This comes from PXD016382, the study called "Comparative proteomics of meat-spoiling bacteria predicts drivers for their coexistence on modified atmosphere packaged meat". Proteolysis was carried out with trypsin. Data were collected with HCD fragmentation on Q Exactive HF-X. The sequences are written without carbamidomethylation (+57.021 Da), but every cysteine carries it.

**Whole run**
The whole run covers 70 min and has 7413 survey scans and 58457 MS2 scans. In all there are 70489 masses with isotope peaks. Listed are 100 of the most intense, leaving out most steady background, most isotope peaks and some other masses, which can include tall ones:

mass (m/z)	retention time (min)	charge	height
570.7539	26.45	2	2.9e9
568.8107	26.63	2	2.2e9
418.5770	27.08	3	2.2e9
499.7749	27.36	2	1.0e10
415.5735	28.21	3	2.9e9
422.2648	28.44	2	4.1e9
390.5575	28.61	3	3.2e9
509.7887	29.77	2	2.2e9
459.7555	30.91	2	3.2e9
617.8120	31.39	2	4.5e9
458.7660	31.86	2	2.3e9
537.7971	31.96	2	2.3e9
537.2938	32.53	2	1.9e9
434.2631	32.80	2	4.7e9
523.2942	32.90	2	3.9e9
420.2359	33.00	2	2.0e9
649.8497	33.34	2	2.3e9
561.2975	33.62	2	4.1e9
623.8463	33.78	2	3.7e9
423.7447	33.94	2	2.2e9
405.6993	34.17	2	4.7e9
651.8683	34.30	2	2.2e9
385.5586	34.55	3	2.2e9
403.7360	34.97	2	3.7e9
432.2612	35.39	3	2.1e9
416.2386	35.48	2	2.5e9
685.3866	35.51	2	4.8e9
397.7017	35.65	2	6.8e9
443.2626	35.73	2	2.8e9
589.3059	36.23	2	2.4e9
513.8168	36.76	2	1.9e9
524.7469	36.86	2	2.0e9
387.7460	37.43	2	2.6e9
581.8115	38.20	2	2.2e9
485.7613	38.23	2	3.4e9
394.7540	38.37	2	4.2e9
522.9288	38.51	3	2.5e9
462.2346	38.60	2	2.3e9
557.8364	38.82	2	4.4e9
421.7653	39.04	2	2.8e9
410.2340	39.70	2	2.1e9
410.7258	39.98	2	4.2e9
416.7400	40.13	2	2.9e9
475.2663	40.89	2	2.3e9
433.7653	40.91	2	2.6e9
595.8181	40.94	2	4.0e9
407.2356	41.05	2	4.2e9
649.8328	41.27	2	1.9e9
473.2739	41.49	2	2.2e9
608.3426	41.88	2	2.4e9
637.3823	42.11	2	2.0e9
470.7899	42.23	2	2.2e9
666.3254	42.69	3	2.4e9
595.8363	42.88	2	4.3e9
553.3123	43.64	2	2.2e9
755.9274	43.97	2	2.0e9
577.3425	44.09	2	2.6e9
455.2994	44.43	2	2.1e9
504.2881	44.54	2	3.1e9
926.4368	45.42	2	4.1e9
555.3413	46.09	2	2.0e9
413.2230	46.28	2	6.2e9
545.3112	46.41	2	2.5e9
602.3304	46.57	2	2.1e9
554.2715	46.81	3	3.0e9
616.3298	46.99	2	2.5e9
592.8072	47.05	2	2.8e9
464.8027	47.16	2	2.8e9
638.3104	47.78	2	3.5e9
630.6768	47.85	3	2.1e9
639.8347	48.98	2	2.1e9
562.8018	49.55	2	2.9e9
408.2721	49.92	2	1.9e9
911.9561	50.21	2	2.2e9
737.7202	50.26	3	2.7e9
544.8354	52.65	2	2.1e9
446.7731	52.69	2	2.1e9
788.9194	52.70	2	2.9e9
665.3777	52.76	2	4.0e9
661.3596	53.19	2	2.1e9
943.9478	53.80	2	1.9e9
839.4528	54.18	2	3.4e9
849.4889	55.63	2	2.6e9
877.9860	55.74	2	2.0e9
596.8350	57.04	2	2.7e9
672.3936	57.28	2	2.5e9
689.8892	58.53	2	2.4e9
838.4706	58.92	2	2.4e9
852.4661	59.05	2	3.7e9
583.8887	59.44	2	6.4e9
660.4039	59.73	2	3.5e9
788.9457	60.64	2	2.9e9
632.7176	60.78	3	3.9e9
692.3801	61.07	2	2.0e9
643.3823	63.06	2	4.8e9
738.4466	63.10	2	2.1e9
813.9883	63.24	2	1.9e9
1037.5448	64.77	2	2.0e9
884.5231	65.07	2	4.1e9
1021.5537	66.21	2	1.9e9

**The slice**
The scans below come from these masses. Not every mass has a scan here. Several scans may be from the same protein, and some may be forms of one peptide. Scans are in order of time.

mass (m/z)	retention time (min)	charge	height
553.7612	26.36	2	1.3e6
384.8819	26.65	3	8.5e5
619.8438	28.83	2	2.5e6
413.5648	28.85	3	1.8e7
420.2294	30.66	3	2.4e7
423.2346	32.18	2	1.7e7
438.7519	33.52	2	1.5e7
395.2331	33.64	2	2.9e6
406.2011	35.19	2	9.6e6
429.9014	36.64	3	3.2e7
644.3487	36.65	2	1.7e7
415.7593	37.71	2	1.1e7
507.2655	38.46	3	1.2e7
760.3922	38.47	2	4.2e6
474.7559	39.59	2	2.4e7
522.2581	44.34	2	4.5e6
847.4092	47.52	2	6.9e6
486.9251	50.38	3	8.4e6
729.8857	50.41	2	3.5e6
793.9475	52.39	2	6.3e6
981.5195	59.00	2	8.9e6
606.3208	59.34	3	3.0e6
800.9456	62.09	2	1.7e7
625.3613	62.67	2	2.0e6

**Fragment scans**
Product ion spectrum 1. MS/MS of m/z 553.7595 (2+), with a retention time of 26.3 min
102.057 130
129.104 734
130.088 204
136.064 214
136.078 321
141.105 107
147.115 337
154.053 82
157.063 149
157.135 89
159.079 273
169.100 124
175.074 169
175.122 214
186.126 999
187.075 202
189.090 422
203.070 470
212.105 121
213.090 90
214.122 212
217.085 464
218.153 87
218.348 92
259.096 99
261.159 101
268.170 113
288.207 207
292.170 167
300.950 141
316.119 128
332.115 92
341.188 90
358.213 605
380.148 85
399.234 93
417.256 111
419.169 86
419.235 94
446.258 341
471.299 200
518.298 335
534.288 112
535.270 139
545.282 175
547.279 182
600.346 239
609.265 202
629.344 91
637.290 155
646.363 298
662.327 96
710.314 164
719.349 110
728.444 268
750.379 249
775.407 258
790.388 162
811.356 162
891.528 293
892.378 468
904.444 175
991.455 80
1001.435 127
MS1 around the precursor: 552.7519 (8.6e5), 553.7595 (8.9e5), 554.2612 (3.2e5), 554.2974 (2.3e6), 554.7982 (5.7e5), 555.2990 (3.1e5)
Ranking: {"SDEEQTEIR": "99%"}
Fragment annotation:
102.057 130 E immonium
129.104 734 none
130.088 204 none
136.064 214 none
136.078 321 none
141.105 107 none
147.115 337 none
154.053 82 none
157.063 149 none
157.135 89 none
159.079 273 none
169.100 124 none
175.074 169 a2
175.122 214 y1
186.126 999 none
187.075 202 none
189.090 422 none
203.070 470 b2
212.105 121 none
213.090 90 none
214.122 212 none
217.085 464 none
218.153 87 none
218.348 92 none
259.096 99 none
261.159 101 none
268.170 113 none
288.207 207 y2
292.170 167 none
300.950 141 none
316.119 128 none
332.115 92 b3
341.188 90 none
358.213 605 none
380.148 85 none
399.234 93 none
417.256 111 y3
419.169 86 none
419.235 94 none
446.258 341 none
471.299 200 none
518.298 335 y4
534.288 112 none
535.270 139 none
545.282 175 none
547.279 182 none
600.346 239 none
609.265 202 none
629.344 91 none
637.290 155 none
646.363 298 y5
662.327 96 none
710.314 164 none
719.349 110 none
728.444 268 none
750.379 249 none
775.407 258 y6
790.388 162 none
811.356 162 none
891.528 293 none
892.378 468 none
904.444 175 y7
991.455 80 none
1001.435 127 none

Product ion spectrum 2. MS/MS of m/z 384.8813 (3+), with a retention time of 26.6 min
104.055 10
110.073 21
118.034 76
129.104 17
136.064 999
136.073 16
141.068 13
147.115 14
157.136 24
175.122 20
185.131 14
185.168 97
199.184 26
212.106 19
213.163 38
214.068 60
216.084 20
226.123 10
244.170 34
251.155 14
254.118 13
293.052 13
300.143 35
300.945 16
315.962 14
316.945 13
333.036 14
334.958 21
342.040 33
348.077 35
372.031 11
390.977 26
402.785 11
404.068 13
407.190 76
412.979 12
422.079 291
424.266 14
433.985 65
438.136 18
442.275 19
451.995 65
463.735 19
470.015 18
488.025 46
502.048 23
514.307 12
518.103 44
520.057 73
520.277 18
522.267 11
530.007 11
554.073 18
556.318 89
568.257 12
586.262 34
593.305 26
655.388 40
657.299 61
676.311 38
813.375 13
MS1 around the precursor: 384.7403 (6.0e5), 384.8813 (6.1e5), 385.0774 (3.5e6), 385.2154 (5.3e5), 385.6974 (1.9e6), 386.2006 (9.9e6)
Ranking: {"ILIHGNQSDR": "90%"}
Fragment annotation:
104.055 10 none
110.073 21 H immonium
118.034 76 none
129.104 17 none
136.064 999 none
136.073 16 none
141.068 13 none
147.115 14 none
157.136 24 none
175.122 20 y1
185.131 14 none
185.168 97 none
199.184 26 a2
212.106 19 none
213.163 38 none
214.068 60 none
216.084 20 none
226.123 10 none
244.170 34 none
251.155 14 none
254.118 13 none
293.052 13 none
300.143 35 none
300.945 16 none
315.962 14 none
316.945 13 none
333.036 14 none
334.958 21 none
342.040 33 none
348.077 35 none
372.031 11 none
390.977 26 none
402.785 11 none
404.068 13 none
407.190 76 y7(2+)
412.979 12 none
422.079 291 none
424.266 14 none
433.985 65 none
438.136 18 none
442.275 19 none
451.995 65 none
463.735 19 y8(2+)
470.015 18 none
488.025 46 none
502.048 23 none
514.307 12 none
518.103 44 none
520.057 73 none
520.277 18 y9(2+)
522.267 11 none
530.007 11 none
554.073 18 none
556.318 89 none
568.257 12 none
586.262 34 none
593.305 26 none
655.388 40 none
657.299 61 none
676.311 38 y6
813.375 13 y7

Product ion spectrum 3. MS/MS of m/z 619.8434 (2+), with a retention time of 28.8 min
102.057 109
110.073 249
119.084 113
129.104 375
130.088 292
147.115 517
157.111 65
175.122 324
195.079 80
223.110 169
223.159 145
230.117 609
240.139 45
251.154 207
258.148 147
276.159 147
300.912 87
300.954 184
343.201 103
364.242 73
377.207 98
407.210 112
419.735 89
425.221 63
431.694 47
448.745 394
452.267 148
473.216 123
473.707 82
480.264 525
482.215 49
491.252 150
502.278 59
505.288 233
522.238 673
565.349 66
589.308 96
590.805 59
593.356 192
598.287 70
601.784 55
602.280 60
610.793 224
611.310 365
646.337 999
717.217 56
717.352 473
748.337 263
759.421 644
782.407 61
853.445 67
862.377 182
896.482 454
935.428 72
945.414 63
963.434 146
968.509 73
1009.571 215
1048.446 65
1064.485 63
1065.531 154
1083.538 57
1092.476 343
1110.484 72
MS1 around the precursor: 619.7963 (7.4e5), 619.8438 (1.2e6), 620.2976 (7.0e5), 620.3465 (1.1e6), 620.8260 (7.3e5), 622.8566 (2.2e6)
Ranking: {"TQLHIGSAQQR": "99%"}
Fragment annotation:
102.057 109 none
110.073 249 H immonium
119.084 113 none
129.104 375 none
130.088 292 none
147.115 517 none
157.111 65 y1-H2O
175.122 324 y1
195.079 80 none
223.110 169 none
223.159 145 internal-LH-CO
230.117 609 b2
240.139 45 internal-IGS-H2O
251.154 207 internal-LH
258.148 147 internal-IGS
276.159 147 none
300.912 87 none
300.954 184 none
343.201 103 b3
364.242 73 internal-LHI
377.207 98 none
407.210 112 none
419.735 89 none
425.221 63 none
431.694 47 none
448.745 394 y8(2+)
452.267 148 a4
473.216 123 none
473.707 82 none
480.264 525 b4
482.215 49 none
491.252 150 none
502.278 59 y4
505.288 233 y9(2+)
522.238 673 none
565.349 66 none
589.308 96 y5
590.805 59 none
593.356 192 none
598.287 70 none
601.784 55 none
602.280 60 none
610.793 224 none
611.310 365 none
646.337 999 y6
717.217 56 none
717.352 473 none
748.337 263 none
759.421 644 y7
782.407 61 none
853.445 67 none
862.377 182 none
896.482 454 y8
935.428 72 none
945.414 63 none
963.434 146 none
968.509 73 none
1009.571 215 y9
1048.446 65 none
1064.485 63 none
1065.531 154 none
1083.538 57 none
1092.476 343 none
1110.484 72 none

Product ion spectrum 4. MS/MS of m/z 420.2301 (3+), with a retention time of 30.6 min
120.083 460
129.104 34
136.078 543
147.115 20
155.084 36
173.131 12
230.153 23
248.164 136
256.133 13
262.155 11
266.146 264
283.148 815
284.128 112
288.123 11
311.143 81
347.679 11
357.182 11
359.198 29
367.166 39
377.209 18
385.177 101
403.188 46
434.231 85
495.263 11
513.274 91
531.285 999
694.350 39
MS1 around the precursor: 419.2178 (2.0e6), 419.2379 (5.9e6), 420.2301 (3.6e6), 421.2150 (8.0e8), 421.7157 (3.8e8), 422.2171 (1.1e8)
Ranking: {"AADRGDLNAISR": "60%"}
Fragment annotation:
120.083 460 none
129.104 34 none
136.078 543 none
147.115 20 none
155.084 36 none
173.131 12 none
230.153 23 none
248.164 136 none
256.133 13 none
262.155 11 y2
266.146 264 none
283.148 815 none
284.128 112 none
288.123 11 none
311.143 81 none
347.679 11 none
357.182 11 none
359.198 29 none
367.166 39 none
377.209 18 none
385.177 101 none
403.188 46 none
434.231 85 none
495.263 11 none
513.274 91 none
531.285 999 none
694.350 39 none

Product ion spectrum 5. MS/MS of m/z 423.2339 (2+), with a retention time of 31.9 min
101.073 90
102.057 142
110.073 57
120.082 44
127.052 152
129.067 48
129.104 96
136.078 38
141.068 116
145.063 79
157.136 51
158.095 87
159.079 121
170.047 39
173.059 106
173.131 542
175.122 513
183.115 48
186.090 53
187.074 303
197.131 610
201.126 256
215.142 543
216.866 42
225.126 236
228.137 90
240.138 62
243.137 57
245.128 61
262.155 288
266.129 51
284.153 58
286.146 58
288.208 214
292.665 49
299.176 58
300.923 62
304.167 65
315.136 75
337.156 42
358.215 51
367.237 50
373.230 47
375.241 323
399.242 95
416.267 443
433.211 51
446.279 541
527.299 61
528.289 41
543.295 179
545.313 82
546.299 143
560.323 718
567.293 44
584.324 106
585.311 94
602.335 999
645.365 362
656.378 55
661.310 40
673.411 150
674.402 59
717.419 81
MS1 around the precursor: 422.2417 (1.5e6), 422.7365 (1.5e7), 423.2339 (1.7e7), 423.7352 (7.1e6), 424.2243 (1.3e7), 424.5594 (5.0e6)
Ranking: {"GDLNAISR": "99%"}
Fragment annotation:
101.073 90 none
102.057 142 none
110.073 57 none
120.082 44 none
127.052 152 none
129.067 48 none
129.104 96 none
136.078 38 none
141.068 116 none
145.063 79 a2
157.136 51 none
158.095 87 y1-NH3
159.079 121 none
170.047 39 none
173.059 106 b2
173.131 542 none
175.122 513 y1
183.115 48 none
186.090 53 none
187.074 303 none
197.131 610 none
201.126 256 none
215.142 543 none
216.866 42 none
225.126 236 none
228.137 90 none
240.138 62 none
243.137 57 none
245.128 61 y2-NH3
262.155 288 y2
266.129 51 none
284.153 58 none
286.146 58 b3
288.208 214 none
292.665 49 none
299.176 58 internal-LNA
300.923 62 none
304.167 65 none
315.136 75 none
337.156 42 none
358.215 51 y3-NH3
367.237 50 none
373.230 47 none
375.241 323 y3
399.242 95 none
416.267 443 none
433.211 51 none
446.279 541 y4
527.299 61 none
528.289 41 none
543.295 179 y5-NH3
545.313 82 none
546.299 143 none
560.323 718 y5
567.293 44 none
584.324 106 none
585.311 94 none
602.335 999 none
645.365 362 none
656.378 55 y6-NH3
661.310 40 none
673.411 150 y6
674.402 59 none
717.419 81 none

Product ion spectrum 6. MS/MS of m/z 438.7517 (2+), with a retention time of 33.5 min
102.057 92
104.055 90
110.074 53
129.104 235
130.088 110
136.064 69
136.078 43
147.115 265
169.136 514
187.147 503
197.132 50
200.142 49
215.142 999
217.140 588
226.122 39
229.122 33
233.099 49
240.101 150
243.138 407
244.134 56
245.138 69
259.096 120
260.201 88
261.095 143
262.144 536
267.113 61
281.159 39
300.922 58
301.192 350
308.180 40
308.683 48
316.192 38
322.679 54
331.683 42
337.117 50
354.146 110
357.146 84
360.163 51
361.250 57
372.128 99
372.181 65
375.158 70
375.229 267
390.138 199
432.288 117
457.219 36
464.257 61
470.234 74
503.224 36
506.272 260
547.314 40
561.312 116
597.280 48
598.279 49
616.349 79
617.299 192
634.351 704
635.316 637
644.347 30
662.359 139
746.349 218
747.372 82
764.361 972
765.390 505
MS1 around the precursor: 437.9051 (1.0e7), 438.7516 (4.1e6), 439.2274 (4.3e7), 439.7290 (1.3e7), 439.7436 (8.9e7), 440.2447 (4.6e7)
Ranking: {"TLTPYPGK": "98%"}
Fragment annotation:
102.057 92 none
104.055 90 none
110.074 53 none
129.104 235 y1-H2O
130.088 110 y1-NH3
136.064 69 none
136.078 43 Y immonium
147.115 265 y1
169.136 514 none
187.147 503 a2
197.132 50 b2-H2O
200.142 49 none
215.142 999 b2
217.140 588 none
226.122 39 none
229.122 33 none
233.099 49 none
240.101 150 none
243.138 407 none
244.134 56 none
245.138 69 none
259.096 120 none
260.201 88 none
261.095 143 none
262.144 536 none
267.113 61 none
281.159 39 y5(2+)
300.922 58 none
301.192 350 y3
308.180 40 none
308.683 48 none
316.192 38 b3
322.679 54 y6-H2O(2+)
331.683 42 y6(2+)
337.117 50 none
354.146 110 none
357.146 84 none
360.163 51 none
361.250 57 none
372.128 99 none
372.181 65 none
375.158 70 none
375.229 267 none
390.138 199 none
432.288 117 none
457.219 36 none
464.257 61 y4
470.234 74 none
503.224 36 none
506.272 260 none
547.314 40 none
561.312 116 y5
597.280 48 none
598.279 49 none
616.349 79 none
617.299 192 none
634.351 704 none
635.316 637 none
644.347 30 y6-H2O
662.359 139 y6
746.349 218 none
747.372 82 none
764.361 972 none
765.390 505 none

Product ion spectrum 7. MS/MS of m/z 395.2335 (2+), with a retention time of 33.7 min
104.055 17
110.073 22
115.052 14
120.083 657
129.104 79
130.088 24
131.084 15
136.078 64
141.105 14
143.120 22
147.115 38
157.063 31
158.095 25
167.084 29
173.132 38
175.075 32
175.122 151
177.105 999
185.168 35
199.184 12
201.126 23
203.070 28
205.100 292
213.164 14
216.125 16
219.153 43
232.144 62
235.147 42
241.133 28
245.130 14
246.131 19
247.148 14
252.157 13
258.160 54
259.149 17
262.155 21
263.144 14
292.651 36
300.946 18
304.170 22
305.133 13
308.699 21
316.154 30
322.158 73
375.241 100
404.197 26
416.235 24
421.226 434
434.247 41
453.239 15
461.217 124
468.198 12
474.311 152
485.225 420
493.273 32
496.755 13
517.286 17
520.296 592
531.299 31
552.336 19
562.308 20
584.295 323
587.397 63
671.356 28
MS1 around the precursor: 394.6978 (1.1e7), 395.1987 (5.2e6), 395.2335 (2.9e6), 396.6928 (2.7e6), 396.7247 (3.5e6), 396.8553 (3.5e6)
Ranking: {"SDIVISR": "90%"}
Fragment annotation:
104.055 17 none
110.073 22 none
115.052 14 none
120.083 657 none
129.104 79 none
130.088 24 none
131.084 15 none
136.078 64 none
141.105 14 none
143.120 22 none
147.115 38 none
157.063 31 none
158.095 25 y1-NH3
167.084 29 none
173.132 38 none
175.075 32 a2
175.122 151 y1
177.105 999 none
185.168 35 none
199.184 12 none
201.126 23 none
203.070 28 b2
205.100 292 none
213.164 14 none
216.125 16 none
219.153 43 none
232.144 62 none
235.147 42 none
241.133 28 none
245.130 14 y2-NH3
246.131 19 none
247.148 14 none
252.157 13 none
258.160 54 none
259.149 17 none
262.155 21 y2
263.144 14 none
292.651 36 none
300.946 18 none
304.170 22 none
305.133 13 none
308.699 21 none
316.154 30 b3
322.158 73 none
375.241 100 y3
404.197 26 none
416.235 24 none
421.226 434 none
434.247 41 none
453.239 15 none
461.217 124 none
468.198 12 none
474.311 152 y4
485.225 420 none
493.273 32 none
496.755 13 none
517.286 17 none
520.296 592 none
531.299 31 none
552.336 19 none
562.308 20 none
584.295 323 none
587.397 63 y5
671.356 28 none

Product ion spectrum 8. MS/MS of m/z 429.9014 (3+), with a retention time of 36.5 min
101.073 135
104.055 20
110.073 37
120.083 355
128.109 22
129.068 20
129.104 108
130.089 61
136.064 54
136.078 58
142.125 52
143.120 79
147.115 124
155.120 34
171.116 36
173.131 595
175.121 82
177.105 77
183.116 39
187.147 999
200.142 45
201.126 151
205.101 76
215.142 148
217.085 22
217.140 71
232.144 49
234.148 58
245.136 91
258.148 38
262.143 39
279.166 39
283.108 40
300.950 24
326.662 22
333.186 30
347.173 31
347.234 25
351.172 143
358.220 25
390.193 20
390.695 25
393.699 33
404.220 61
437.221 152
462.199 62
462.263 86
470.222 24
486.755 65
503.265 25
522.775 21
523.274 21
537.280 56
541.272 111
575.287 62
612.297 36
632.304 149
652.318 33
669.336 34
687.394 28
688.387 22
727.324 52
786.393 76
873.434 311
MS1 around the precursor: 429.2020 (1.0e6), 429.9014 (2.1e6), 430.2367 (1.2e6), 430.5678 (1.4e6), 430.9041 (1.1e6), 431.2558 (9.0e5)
Ranking: {"TITVGFQHAADK": "99%"}
Fragment annotation:
101.073 135 Q immonium
104.055 20 none
110.073 37 H immonium
120.083 355 F immonium
128.109 22 none
129.068 20 none
129.104 108 y1-H2O
130.089 61 y1-NH3
136.064 54 none
136.078 58 none
142.125 52 none
143.120 79 none
147.115 124 y1
155.120 34 none
171.116 36 none
173.131 595 internal-TV-CO
175.121 82 none
177.105 77 internal-GF-CO
183.116 39 internal-TV-H2O
187.147 999 a2
200.142 45 none
201.126 151 internal-TV
205.101 76 internal-GF
215.142 148 b2
217.085 22 none
217.140 71 none
232.144 49 none
234.148 58 none
245.136 91 none
258.148 38 internal-TVG
262.143 39 y2
279.166 39 none
283.108 40 none
300.950 24 none
326.662 22 y6-NH3(2+)
333.186 30 none
347.173 31 none
347.234 25 none
351.172 143 none
358.220 25 none
390.193 20 none
390.695 25 none
393.699 33 none
404.220 61 y4
437.221 152 y8(2+)
462.199 62 none
462.263 86 none
470.222 24 internal-GFQH
486.755 65 y9(2+)
503.265 25 none
522.775 21 none
523.274 21 y5-H2O
537.280 56 y10(2+)
541.272 111 none
575.287 62 none
612.297 36 none
632.304 149 none
652.318 33 y6-NH3
669.336 34 y6
687.394 28 none
688.387 22 none
727.324 52 none
786.393 76 none
873.434 311 y8

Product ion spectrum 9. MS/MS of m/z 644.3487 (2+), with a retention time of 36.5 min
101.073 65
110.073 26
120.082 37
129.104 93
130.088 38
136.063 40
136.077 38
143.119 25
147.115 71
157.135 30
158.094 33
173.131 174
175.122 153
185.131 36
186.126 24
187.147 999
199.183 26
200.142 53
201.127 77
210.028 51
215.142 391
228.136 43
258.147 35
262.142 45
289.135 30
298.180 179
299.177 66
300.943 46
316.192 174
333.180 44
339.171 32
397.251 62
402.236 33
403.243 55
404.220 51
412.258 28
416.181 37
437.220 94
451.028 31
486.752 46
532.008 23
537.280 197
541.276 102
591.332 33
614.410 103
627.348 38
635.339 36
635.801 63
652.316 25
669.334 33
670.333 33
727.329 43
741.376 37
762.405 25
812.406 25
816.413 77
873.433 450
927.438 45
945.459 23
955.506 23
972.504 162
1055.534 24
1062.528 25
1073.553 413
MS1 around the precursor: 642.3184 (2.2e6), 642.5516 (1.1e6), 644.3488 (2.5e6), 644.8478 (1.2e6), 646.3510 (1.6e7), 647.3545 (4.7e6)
Same neutral mass as scan 8, at another charge and at about the same time. Shared peaks include that scan's y1, y2, y4, y6, y8, y8(2+), y9(2+) and y10(2+).
Ranking: {"TITVGFQHAADK": "99%"}
Fragment annotation:
101.073 65 Q immonium
110.073 26 H immonium
120.082 37 F immonium
129.104 93 y1-H2O
130.088 38 y1-NH3
136.063 40 none
136.077 38 none
143.119 25 none
147.115 71 y1
157.135 30 none
158.094 33 none
173.131 174 internal-TV-CO
175.122 153 none
185.131 36 none
186.126 24 none
187.147 999 a2
199.183 26 none
200.142 53 none
201.127 77 internal-TV
210.028 51 none
215.142 391 b2
228.136 43 none
258.147 35 internal-TVG
262.142 45 y2
289.135 30 none
298.180 179 b3-H2O
299.177 66 none
300.943 46 none
316.192 174 b3
333.180 44 y3
339.171 32 none
397.251 62 b4-H2O
402.236 33 none
403.243 55 none
404.220 51 y4
412.258 28 none
416.181 37 none
437.220 94 y8(2+)
451.028 31 none
486.752 46 y9(2+)
532.008 23 none
537.280 197 y10(2+)
541.276 102 y5
591.332 33 none
614.410 103 none
627.348 38 none
635.339 36 precursor-H2O(2+)
635.801 63 none
652.316 25 y6-NH3
669.334 33 y6
670.333 33 none
727.329 43 none
741.376 37 none
762.405 25 none
812.406 25 none
816.413 77 y7
873.433 450 y8
927.438 45 none
945.459 23 none
955.506 23 b9
972.504 162 y9
1055.534 24 y10-H2O
1062.528 25 none
1073.553 413 y10

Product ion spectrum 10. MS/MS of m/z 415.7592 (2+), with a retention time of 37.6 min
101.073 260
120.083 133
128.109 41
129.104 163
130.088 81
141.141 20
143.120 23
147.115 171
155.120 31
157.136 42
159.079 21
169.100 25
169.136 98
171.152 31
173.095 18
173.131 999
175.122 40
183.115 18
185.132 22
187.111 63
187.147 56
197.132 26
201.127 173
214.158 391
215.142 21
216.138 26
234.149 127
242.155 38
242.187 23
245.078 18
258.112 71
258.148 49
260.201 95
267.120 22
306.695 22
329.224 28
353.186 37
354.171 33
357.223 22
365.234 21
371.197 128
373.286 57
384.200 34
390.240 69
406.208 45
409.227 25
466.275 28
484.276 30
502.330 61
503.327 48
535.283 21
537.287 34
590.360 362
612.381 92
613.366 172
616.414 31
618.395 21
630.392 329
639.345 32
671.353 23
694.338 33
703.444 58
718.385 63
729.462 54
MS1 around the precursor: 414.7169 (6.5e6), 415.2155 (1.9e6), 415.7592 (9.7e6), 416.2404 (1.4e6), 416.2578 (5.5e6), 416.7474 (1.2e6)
Ranking: {"TVQELIK": "99%"}
Fragment annotation:
101.073 260 Q immonium
120.083 133 none
128.109 41 none
129.104 163 y1-H2O
130.088 81 y1-NH3
141.141 20 none
143.120 23 none
147.115 171 y1
155.120 31 none
157.136 42 none
159.079 21 none
169.100 25 none
169.136 98 none
171.152 31 none
173.095 18 none
173.131 999 a2
175.122 40 none
183.115 18 b2-H2O
185.132 22 none
187.111 63 none
187.147 56 none
197.132 26 none
201.127 173 b2
214.158 391 none
215.142 21 none
216.138 26 none
234.149 127 none
242.155 38 none
242.187 23 none
245.078 18 none
258.112 71 internal-QE
258.148 49 none
260.201 95 y2
267.120 22 none
306.695 22 y5-H2O(2+)
329.224 28 none
353.186 37 internal-QEL-H2O
354.171 33 none
357.223 22 none
365.234 21 y6(2+)
371.197 128 internal-QEL
373.286 57 y3
384.200 34 none
390.240 69 none
406.208 45 none
409.227 25 none
466.275 28 none
484.276 30 none
502.330 61 y4
503.327 48 none
535.283 21 none
537.287 34 none
590.360 362 none
612.381 92 y5-H2O
613.366 172 y5-NH3
616.414 31 none
618.395 21 none
630.392 329 y5
639.345 32 none
671.353 23 none
694.338 33 none
703.444 58 none
718.385 63 none
729.462 54 y6

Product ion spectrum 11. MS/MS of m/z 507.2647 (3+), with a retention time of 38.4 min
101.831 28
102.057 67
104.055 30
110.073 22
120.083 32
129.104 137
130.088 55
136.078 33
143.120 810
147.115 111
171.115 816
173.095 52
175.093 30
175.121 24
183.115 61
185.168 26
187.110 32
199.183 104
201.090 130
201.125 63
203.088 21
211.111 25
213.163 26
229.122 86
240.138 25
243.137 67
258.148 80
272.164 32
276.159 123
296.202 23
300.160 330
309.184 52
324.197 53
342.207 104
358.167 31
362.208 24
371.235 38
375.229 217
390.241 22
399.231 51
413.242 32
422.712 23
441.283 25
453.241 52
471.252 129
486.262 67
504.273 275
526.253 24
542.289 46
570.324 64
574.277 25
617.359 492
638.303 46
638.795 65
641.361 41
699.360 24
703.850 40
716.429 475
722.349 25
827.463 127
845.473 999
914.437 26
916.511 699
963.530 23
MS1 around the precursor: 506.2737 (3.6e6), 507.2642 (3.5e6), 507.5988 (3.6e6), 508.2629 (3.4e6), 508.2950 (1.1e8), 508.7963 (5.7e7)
Ranking: {"IIQNHFEEFSQK": "90%"}
Fragment annotation:
101.831 28 none
102.057 67 E immonium
104.055 30 none
110.073 22 H immonium
120.083 32 F immonium
129.104 137 y1-H2O
130.088 55 y1-NH3
136.078 33 none
143.120 810 none
147.115 111 y1
171.115 816 none
173.095 52 y3-NH3(2+)
175.093 30 none
175.121 24 none
183.115 61 none
185.168 26 none
187.110 32 none
199.183 104 a2
201.090 130 none
201.125 63 none
203.088 21 none
211.111 25 none
213.163 26 none
229.122 86 none
240.138 25 none
243.137 67 none
258.148 80 y2-NH3
272.164 32 none
276.159 123 none
296.202 23 none
300.160 330 none
309.184 52 none
324.197 53 none
342.207 104 none
358.167 31 none
362.208 24 y3
371.235 38 none
375.229 217 none
390.241 22 none
399.231 51 none
413.242 32 none
422.712 23 none
441.283 25 none
453.241 52 none
471.252 129 none
486.262 67 none
504.273 275 none
526.253 24 y8(2+)
542.289 46 none
570.324 64 none
574.277 25 none
617.359 492 none
638.303 46 y10-H2O(2+)
638.795 65 y10-NH3(2+)
641.361 41 none
699.360 24 none
703.850 40 y11(2+)
716.429 475 none
722.349 25 none
827.463 127 none
845.473 999 none
914.437 26 y7
916.511 699 none
963.530 23 none

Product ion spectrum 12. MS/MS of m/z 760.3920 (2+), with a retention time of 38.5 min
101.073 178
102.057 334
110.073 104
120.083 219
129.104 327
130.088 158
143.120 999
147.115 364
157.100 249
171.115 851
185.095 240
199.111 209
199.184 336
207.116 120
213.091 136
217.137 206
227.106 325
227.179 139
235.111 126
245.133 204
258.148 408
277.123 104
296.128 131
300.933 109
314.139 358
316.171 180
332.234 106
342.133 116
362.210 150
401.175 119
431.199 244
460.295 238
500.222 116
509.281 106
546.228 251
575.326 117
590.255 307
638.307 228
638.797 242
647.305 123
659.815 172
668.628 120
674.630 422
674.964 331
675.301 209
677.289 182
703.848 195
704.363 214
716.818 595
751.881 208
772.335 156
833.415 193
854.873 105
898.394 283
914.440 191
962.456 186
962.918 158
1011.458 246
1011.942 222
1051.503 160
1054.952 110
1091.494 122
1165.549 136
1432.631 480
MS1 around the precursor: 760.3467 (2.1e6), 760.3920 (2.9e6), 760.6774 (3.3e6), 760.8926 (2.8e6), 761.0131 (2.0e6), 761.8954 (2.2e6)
Same neutral mass as scan 11, in a different charge state and at about the same time. Shared peaks include that scan's y1, y3, y7 and y11(2+).
Ranking: {"IIQNHFEEFSQK": "99%"}
Fragment annotation:
101.073 178 Q immonium
102.057 334 E immonium
110.073 104 H immonium
120.083 219 F immonium
129.104 327 y1-H2O
130.088 158 y1-NH3
143.120 999 none
147.115 364 y1
157.100 249 none
171.115 851 none
185.095 240 none
199.111 209 none
199.184 336 a2
207.116 120 none
213.091 136 none
217.137 206 none
227.106 325 none
227.179 139 b2
235.111 126 none
245.133 204 none
258.148 408 y2-NH3
277.123 104 none
296.128 131 none
300.933 109 none
314.139 358 none
316.171 180 none
332.234 106 none
342.133 116 none
362.210 150 y3
401.175 119 none
431.199 244 none
460.295 238 none
500.222 116 none
509.281 106 y4
546.228 251 none
575.326 117 none
590.255 307 none
638.307 228 y10-H2O(2+)
638.797 242 y10-NH3(2+)
647.305 123 y10(2+)
659.815 172 none
668.628 120 none
674.630 422 none
674.964 331 none
675.301 209 none
677.289 182 none
703.848 195 y11(2+)
704.363 214 none
716.818 595 none
751.881 208 precursor-NH3(2+)
772.335 156 none
833.415 193 none
854.873 105 none
898.394 283 none
914.440 191 y7
962.456 186 none
962.918 158 none
1011.458 246 none
1011.942 222 none
1051.503 160 y8
1054.952 110 none
1091.494 122 none
1165.549 136 y9
1432.631 480 none

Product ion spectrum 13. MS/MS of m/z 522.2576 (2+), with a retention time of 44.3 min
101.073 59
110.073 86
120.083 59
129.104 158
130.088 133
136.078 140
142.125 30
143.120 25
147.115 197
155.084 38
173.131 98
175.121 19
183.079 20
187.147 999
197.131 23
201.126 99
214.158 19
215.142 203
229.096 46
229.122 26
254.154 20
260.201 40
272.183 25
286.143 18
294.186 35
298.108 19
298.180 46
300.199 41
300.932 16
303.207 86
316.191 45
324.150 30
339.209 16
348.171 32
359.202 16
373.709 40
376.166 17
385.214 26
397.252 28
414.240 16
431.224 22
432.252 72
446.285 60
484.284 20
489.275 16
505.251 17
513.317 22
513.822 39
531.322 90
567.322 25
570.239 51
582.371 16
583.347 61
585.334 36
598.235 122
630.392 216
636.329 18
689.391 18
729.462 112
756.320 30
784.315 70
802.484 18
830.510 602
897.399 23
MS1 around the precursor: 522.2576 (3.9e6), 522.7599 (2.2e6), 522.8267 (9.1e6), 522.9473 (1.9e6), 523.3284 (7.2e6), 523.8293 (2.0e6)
Ranking: {"(-17.03)-QADYHWIK": "99%"}
Fragment annotation:
101.073 59 Q immonium
110.073 86 H immonium
120.083 59 none
129.104 158 y1-H2O
130.088 133 y1-NH3
136.078 140 Y immonium
142.125 30 none
143.120 25 none
147.115 197 y1
155.084 38 a2
173.131 98 none
175.121 19 none
183.079 20 b2
187.147 999 none
197.131 23 none
201.126 99 none
214.158 19 none
215.142 203 none
229.096 46 none
229.122 26 none
254.154 20 none
260.201 40 y2
272.183 25 none
286.143 18 none
294.186 35 none
298.108 19 b3
298.180 46 none
300.199 41 none
300.932 16 none
303.207 86 none
316.191 45 none
324.150 30 none
339.209 16 none
348.171 32 none
359.202 16 none
373.709 40 y5(2+)
376.166 17 none
385.214 26 none
397.252 28 none
414.240 16 none
431.224 22 y6(2+)
432.252 72 none
446.285 60 y3
484.284 20 none
489.275 16 none
505.251 17 none
513.317 22 none
513.822 39 none
531.322 90 none
567.322 25 none
570.239 51 a5
582.371 16 none
583.347 61 y4
585.334 36 none
598.235 122 b5
630.392 216 none
636.329 18 none
689.391 18 none
729.462 112 none
756.320 30 a6
784.315 70 b6
802.484 18 none
830.510 602 none
897.399 23 b7
Likely co-fragmented peptide: TITVVVEGVK [z=2] - b2 = 215.14, y3 = 303.21, b3 = 316.19, y4 = 432.25, y5 = 531.32, y6 = 630.39, y7 = 729.46, y8 = 830.51

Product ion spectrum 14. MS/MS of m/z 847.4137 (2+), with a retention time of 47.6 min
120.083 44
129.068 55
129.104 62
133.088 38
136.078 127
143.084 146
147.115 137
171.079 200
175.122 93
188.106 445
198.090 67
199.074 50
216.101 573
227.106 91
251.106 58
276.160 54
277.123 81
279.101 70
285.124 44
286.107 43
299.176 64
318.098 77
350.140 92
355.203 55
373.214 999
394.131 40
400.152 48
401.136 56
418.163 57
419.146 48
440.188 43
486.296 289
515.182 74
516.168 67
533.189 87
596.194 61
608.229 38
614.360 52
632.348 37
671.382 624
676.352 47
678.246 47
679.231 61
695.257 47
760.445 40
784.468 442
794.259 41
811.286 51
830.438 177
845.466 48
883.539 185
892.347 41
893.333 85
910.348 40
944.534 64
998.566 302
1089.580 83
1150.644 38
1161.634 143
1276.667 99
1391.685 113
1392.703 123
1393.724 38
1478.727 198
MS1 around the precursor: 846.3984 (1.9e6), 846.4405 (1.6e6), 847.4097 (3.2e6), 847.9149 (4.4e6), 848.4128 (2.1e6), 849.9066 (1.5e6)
Ranking: {"NTSDDYDVIGQLPEK": "99%"}
Fragment annotation:
120.083 44 none
129.068 55 none
129.104 62 y1-H2O
133.088 38 none
136.078 127 Y immonium
143.084 146 none
147.115 137 y1
171.079 200 none
175.122 93 none
188.106 445 a2
198.090 67 b2-H2O
199.074 50 b2-NH3
216.101 573 b2
227.106 91 internal-PE
251.106 58 internal-DY-CO
276.160 54 y2
277.123 81 none
279.101 70 internal-DY
285.124 44 b3-H2O
286.107 43 b3-NH3
299.176 64 internal-IGQ
318.098 77 internal-SDD
350.140 92 none
355.203 55 y3-H2O
373.214 999 y3
394.131 40 internal-DDY
400.152 48 b4-H2O
401.136 56 b4-NH3
418.163 57 b4
419.146 48 internal-TSDD
440.188 43 none
486.296 289 y4
515.182 74 b5-H2O
516.168 67 b5-NH3
533.189 87 b5
596.194 61 none
608.229 38 none
614.360 52 y5
632.348 37 none
671.382 624 y6
676.352 47 none
678.246 47 b6-H2O
679.231 61 b6-NH3
695.257 47 none
760.445 40 none
784.468 442 y7
794.259 41 b7-NH3
811.286 51 b7
830.438 177 none
845.466 48 none
883.539 185 y8
892.347 41 b8-H2O
893.333 85 b8-NH3
910.348 40 b8
944.534 64 none
998.566 302 y9
1089.580 83 none
1150.644 38 none
1161.634 143 y10
1276.667 99 y11
1391.685 113 y12
1392.703 123 none
1393.724 38 none
1478.727 198 y13

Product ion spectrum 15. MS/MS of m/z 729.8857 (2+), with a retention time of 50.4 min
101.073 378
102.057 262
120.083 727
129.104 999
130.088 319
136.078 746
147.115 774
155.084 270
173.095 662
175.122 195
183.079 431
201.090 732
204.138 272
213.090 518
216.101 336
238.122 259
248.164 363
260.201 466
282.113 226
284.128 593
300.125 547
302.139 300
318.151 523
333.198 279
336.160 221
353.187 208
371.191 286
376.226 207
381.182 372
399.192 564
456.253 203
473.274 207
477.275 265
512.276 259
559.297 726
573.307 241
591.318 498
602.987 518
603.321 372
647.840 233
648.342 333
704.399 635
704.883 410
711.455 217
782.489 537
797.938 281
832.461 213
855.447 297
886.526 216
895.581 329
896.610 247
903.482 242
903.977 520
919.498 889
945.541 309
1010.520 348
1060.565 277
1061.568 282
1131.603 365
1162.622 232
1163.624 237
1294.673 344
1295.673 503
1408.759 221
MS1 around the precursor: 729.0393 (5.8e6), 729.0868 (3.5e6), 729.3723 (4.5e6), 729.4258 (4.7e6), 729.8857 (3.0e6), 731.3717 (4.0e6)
Ranking: {"STFLNSLHPEWK": "90%"}
Fragment annotation:
101.073 378 none
102.057 262 E immonium
120.083 727 F immonium
129.104 999 y1-H2O
130.088 319 y1-NH3
136.078 746 none
147.115 774 y1
155.084 270 none
173.095 662 none
175.122 195 none
183.079 431 none
201.090 732 none
204.138 272 none
213.090 518 none
216.101 336 none
238.122 259 none
248.164 363 none
260.201 466 none
282.113 226 none
284.128 593 none
300.125 547 none
302.139 300 none
318.151 523 b3-H2O
333.198 279 y2
336.160 221 b3
353.187 208 none
371.191 286 none
376.226 207 none
381.182 372 none
399.192 564 none
456.253 203 none
473.274 207 none
477.275 265 none
512.276 259 none
559.297 726 y4
573.307 241 none
591.318 498 none
602.987 518 none
603.321 372 none
647.840 233 none
648.342 333 none
704.399 635 none
704.883 410 none
711.455 217 none
782.489 537 none
797.938 281 none
832.461 213 none
855.447 297 none
886.526 216 none
895.581 329 none
896.610 247 none
903.482 242 none
903.977 520 none
919.498 889 none
945.541 309 none
1010.520 348 y8
1060.565 277 none
1061.568 282 none
1131.603 365 none
1162.622 232 none
1163.624 237 none
1294.673 344 none
1295.673 503 none
1408.759 221 none
Likely co-fragmented peptide: KLVVGVDALQSGVSQLNTGATK [z=3] - y2 = 248.16, y4 = 376.23, y5 = 477.28, y6 = 591.32, b7 = 711.46, b8 = 782.49, y8 = 832.46, y9 = 919.50, y12 = 1162.62

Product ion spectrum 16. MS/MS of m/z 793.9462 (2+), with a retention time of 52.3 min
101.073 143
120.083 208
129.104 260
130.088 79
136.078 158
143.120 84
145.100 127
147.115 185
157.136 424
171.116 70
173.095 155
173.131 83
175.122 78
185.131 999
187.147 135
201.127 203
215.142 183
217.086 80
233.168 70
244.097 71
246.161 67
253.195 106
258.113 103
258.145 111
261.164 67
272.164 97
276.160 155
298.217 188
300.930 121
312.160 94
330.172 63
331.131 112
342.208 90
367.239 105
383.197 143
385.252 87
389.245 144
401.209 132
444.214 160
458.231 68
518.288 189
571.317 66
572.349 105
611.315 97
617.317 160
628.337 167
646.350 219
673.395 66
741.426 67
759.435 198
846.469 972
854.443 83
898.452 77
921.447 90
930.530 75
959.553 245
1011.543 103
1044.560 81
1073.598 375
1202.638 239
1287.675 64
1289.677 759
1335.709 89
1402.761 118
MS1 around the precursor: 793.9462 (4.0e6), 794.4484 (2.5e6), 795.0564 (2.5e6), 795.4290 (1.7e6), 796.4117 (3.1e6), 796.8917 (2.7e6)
Ranking: {"IAISENISLQEIEK": "99%"}
Fragment annotation:
101.073 143 Q immonium
120.083 208 none
129.104 260 y1-H2O
130.088 79 y1-NH3
136.078 158 none
143.120 84 none
145.100 127 none
147.115 185 y1
157.136 424 a2
171.116 70 none
173.095 155 none
173.131 83 internal-IS-CO
175.122 78 none
185.131 999 b2
187.147 135 none
201.127 203 internal-IS
215.142 183 none
217.086 80 internal-SE
233.168 70 none
244.097 71 internal-EN
246.161 67 none
253.195 106 none
258.113 103 internal-QE
258.145 111 none
261.164 67 none
272.164 97 internal-AIS
276.160 155 y2
298.217 188 b3
300.930 121 none
312.160 94 internal-ISE-H2O
330.172 63 internal-ISE
331.131 112 internal-SEN
342.208 90 none
367.239 105 b4-H2O
383.197 143 none
385.252 87 b4
389.245 144 y3
401.209 132 internal-AISE
444.214 160 internal-ISEN
458.231 68 internal-SLQE
518.288 189 y4
571.317 66 none
572.349 105 none
611.315 97 b6-NH3
617.317 160 none
628.337 167 b6
646.350 219 y5
673.395 66 none
741.426 67 b7
759.435 198 y6
846.469 972 y7
854.443 83 none
898.452 77 none
921.447 90 none
930.530 75 none
959.553 245 y8
1011.543 103 none
1044.560 81 none
1073.598 375 y9
1202.638 239 y10
1287.675 64 none
1289.677 759 y11
1335.709 89 none
1402.761 118 y12

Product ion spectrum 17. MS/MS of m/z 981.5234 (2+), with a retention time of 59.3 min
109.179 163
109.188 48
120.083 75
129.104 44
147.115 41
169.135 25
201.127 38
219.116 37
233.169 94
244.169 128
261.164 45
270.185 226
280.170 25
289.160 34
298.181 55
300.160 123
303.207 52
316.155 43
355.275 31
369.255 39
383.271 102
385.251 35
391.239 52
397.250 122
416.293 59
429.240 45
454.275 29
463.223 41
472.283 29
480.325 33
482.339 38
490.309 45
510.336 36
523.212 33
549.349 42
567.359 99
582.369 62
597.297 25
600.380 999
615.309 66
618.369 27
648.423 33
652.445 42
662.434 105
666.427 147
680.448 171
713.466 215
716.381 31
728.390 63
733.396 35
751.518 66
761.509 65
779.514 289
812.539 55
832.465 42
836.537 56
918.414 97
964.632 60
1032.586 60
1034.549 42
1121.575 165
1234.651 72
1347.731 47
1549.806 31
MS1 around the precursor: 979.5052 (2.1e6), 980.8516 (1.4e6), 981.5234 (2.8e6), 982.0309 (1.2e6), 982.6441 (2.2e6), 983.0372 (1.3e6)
Ranking: {"IADISDLISSNQSNLFPK": "99%"}
Fragment annotation:
109.179 163 none
109.188 48 none
120.083 75 F immonium
129.104 44 y1-H2O
147.115 41 y1
169.135 25 none
201.127 38 none
219.116 37 none
233.169 94 none
244.169 128 y2
261.164 45 none
270.185 226 none
280.170 25 none
289.160 34 none
298.181 55 none
300.160 123 b3
303.207 52 none
316.155 43 none
355.275 31 none
369.255 39 none
383.271 102 none
385.251 35 none
391.239 52 y3
397.250 122 none
416.293 59 none
429.240 45 none
454.275 29 none
463.223 41 none
472.283 29 none
480.325 33 none
482.339 38 none
490.309 45 none
510.336 36 none
523.212 33 none
549.349 42 none
567.359 99 none
582.369 62 none
597.297 25 b6-H2O
600.380 999 none
615.309 66 b6
618.369 27 y5
648.423 33 none
652.445 42 none
662.434 105 none
666.427 147 none
680.448 171 none
713.466 215 none
716.381 31 none
728.390 63 b7
733.396 35 none
751.518 66 none
761.509 65 none
779.514 289 none
812.539 55 none
832.465 42 none
836.537 56 none
918.414 97 none
964.632 60 none
1032.586 60 none
1034.549 42 y9
1121.575 165 y10
1234.651 72 y11
1347.731 47 none
1549.806 31 y14

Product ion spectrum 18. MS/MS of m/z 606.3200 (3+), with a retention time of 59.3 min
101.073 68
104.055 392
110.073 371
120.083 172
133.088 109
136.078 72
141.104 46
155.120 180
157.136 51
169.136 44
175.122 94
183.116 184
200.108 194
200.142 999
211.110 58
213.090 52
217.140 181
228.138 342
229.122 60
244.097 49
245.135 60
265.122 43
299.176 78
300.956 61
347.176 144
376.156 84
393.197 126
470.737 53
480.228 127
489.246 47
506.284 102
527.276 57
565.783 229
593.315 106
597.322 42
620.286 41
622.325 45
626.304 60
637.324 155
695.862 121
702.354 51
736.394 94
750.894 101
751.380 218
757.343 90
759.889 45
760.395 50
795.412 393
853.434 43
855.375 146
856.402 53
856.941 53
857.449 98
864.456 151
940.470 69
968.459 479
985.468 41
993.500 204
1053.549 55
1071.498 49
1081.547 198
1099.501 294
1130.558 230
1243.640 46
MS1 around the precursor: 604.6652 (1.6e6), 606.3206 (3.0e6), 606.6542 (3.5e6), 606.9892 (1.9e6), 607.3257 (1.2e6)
Ranking: {"NLAQFLHEQVMLSMR": "99%"}
Fragment annotation:
101.073 68 Q immonium
104.055 392 M immonium
110.073 371 H immonium
120.083 172 F immonium
133.088 109 none
136.078 72 none
141.104 46 none
155.120 180 none
157.136 51 none
169.136 44 none
175.122 94 y1
183.116 184 none
200.108 194 none
200.142 999 a2
211.110 58 b2-NH3
213.090 52 none
217.140 181 none
228.138 342 b2
229.122 60 none
244.097 49 none
245.135 60 y4-NH3(2+)
265.122 43 none
299.176 78 b3
300.956 61 none
347.176 144 internal-AQF
376.156 84 none
393.197 126 y3
470.737 53 none
480.228 127 none
489.246 47 none
506.284 102 y4
527.276 57 none
565.783 229 y9(2+)
593.315 106 none
597.322 42 none
620.286 41 none
622.325 45 y10(2+)
626.304 60 none
637.324 155 y5
695.862 121 y11(2+)
702.354 51 none
736.394 94 y6
750.894 101 y12-H2O(2+)
751.380 218 y12-NH3(2+)
757.343 90 none
759.889 45 y12(2+)
760.395 50 y12(2+) iso1
795.412 393 y13(2+)
853.434 43 none
855.375 146 none
856.402 53 none
856.941 53 none
857.449 98 none
864.456 151 y7
940.470 69 none
968.459 479 none
985.468 41 none
993.500 204 y8
1053.549 55 none
1071.498 49 none
1081.547 198 b9
1099.501 294 none
1130.558 230 y9
1243.640 46 y10

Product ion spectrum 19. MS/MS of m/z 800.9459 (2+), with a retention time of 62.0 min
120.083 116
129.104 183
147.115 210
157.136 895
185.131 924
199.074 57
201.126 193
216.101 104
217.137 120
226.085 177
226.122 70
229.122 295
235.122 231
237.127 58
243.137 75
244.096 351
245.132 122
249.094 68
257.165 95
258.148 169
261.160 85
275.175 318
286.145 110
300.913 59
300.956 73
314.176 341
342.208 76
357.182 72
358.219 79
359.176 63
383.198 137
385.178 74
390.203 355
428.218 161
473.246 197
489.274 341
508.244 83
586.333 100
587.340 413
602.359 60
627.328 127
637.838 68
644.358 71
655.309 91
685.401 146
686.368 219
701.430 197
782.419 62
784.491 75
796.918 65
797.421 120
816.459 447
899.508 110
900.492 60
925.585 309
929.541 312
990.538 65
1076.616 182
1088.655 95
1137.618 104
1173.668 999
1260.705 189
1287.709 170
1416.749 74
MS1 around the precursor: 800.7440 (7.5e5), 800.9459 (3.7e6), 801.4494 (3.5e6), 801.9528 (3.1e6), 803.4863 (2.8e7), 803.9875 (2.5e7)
Ranking: {"ALENPFLDIVVDQK": "98%"}
Fragment annotation:
120.083 116 F immonium
129.104 183 y1-H2O
147.115 210 y1
157.136 895 a2
185.131 924 b2
199.074 57 none
201.126 193 none
216.101 104 internal-EN-CO
217.137 120 internal-PF-CO
226.085 177 internal-EN-H2O
226.122 70 none
229.122 295 none
235.122 231 none
237.127 58 none
243.137 75 internal-LE
244.096 351 internal-EN
245.132 122 internal-PF
249.094 68 none
257.165 95 y2-H2O
258.148 169 y2-NH3
261.160 85 none
275.175 318 y2
286.145 110 none
300.913 59 none
300.956 73 none
314.176 341 b3
342.208 76 none
357.182 72 internal-LEN
358.219 79 internal-PFL
359.176 63 internal-NPF
383.198 137 none
385.178 74 none
390.203 355 y3
428.218 161 b4
473.246 197 internal-PFLD
489.274 341 y4
508.244 83 b5-NH3
586.333 100 internal-PFLDI
587.340 413 y10(2+)
602.359 60 none
627.328 127 none
637.838 68 none
644.358 71 y11(2+)
655.309 91 none
685.401 146 internal-PFLDIV
686.368 219 none
701.430 197 y6
782.419 62 none
784.491 75 none
796.918 65 none
797.421 120 none
816.459 447 y7
899.508 110 none
900.492 60 none
925.585 309 none
929.541 312 y8
990.538 65 none
1076.616 182 y9
1088.655 95 none
1137.618 104 none
1173.668 999 y10
1260.705 189 none
1287.709 170 y11
1416.749 74 y12
Likely co-fragmented peptide: DLIGDYPIINLEVK [z=2] - b2 = 229.12, b3 = 342.21, y5 = 602.36, y8 = 925.59, y9 = 1088.66, y11 = 1260.71

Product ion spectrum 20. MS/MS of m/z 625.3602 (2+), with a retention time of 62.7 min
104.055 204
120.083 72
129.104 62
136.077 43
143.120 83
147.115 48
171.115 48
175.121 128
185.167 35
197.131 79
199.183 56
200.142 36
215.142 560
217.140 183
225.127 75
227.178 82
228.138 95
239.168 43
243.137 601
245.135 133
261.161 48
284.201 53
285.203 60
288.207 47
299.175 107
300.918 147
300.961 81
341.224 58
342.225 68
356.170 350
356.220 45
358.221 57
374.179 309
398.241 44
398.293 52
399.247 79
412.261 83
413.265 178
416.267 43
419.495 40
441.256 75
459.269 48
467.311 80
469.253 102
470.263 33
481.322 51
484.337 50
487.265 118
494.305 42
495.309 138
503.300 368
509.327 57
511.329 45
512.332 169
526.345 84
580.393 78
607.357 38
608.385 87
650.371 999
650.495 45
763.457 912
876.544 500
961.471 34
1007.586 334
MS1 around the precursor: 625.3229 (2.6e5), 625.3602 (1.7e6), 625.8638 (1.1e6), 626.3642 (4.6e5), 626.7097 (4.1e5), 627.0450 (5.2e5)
Ranking: {"ELMLLFSQLR": "99%"}
Fragment annotation:
104.055 204 M immonium
120.083 72 F immonium
129.104 62 none
136.077 43 none
143.120 83 none
147.115 48 none
171.115 48 none
175.121 128 y1
185.167 35 none
197.131 79 none
199.183 56 internal-LL-CO
200.142 36 none
215.142 560 a2
217.140 183 internal-LM-CO
225.127 75 b2-H2O
227.178 82 internal-LL
228.138 95 none
239.168 43 none
243.137 601 b2
245.135 133 internal-LM
261.161 48 internal-LF
284.201 53 none
285.203 60 none
288.207 47 y2
299.175 107 none
300.918 147 none
300.961 81 none
341.224 58 none
342.225 68 none
356.170 350 b3-H2O
356.220 45 none
358.221 57 internal-LML
374.179 309 b3
398.241 44 none
398.293 52 none
399.247 79 none
412.261 83 none
413.265 178 none
416.267 43 y3
419.495 40 none
441.256 75 none
459.269 48 a4
467.311 80 none
469.253 102 b4-H2O
470.263 33 none
481.322 51 none
484.337 50 none
487.265 118 b4
494.305 42 none
495.309 138 none
503.300 368 y4
509.327 57 none
511.329 45 none
512.332 169 none
526.345 84 none
580.393 78 none
607.357 38 none
608.385 87 none
650.371 999 y5
650.495 45 none
763.457 912 y6
876.544 500 y7
961.471 34 none
1007.586 334 y8

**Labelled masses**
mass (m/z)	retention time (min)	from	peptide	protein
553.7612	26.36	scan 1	SDEEQTEIR	rsgA
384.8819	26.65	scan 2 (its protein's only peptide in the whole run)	ILIHGNQSDR	pgmB (rests on one peptide)
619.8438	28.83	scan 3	TQLHIGSAQQR	rpoN
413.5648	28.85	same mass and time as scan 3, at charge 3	TQLHIGSAQQR	rpoN
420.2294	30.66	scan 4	AADRGDLNAISR (uncertain)	levF, if the peptide is right
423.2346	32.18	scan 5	GDLNAISR	levF
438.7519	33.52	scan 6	TLTPYPGK	rpoN
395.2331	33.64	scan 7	SDIVISR	rpoN
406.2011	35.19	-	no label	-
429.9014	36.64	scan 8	TITVGFQHAADK	levF
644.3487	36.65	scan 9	TITVGFQHAADK	levF
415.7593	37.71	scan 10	TVQELIK	rpoN
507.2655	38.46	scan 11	IIQNHFEEFSQK	rpoN
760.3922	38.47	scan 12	IIQNHFEEFSQK	rpoN
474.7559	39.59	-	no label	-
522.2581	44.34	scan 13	(-17.03)-QADYHWIK	rpoN
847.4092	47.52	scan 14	NTSDDYDVIGQLPEK	rpoN
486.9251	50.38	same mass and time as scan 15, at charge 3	STFLNSLHPEWK	rsgA
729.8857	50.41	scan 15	STFLNSLHPEWK	rsgA
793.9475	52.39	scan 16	IAISENISLQEIEK	rpoN
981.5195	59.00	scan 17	IADISDLISSNQSNLFPK	Putative motility gene repressor MogR (A0A1D2LUA1)
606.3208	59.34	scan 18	NLAQFLHEQVMLSMR	rpoN
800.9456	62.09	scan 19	ALENPFLDIVVDQK	rpoN
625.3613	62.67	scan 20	ELMLLFSQLR	Putative motility gene repressor MogR (A0A1D2LUA1)

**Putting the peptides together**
- Scans 1 and 15: 2 peptides of Small ribosomal subunit biogenesis GTPase RsgA (rsgA, A0A1D2LHF2). These scans cover residues 119-127 and 175-186 of its 294 residues.
- Scans 3, 6, 7, 10, 11, 12, 13, 14, 16, 18 and 19: 10 peptides of RNA polymerase sigma-54 factor (rpoN, A0A1D2LU76). These scans cover residues 43-56, 74-88, 91-105, 185-196, 201-214, 221-228, 289-296, 382-388, 412-418 and 426-436 of its 439 residues.
- Scans 5, 8 and 9: 2 peptides of PTS mannose/fructose/sorbose transporter subunit IIC (levF, A0A1D2KXC6). These scans cover residues 115-126 and 131-138 of its 271 residues. Scan 4 may belong here too.
- Scans 17 and 20: 2 peptides of Putative motility gene repressor MogR (BTBSAS_40082, A0A1D2LUA1). These scans cover residues 5-14 and 94-111 of its 303 residues.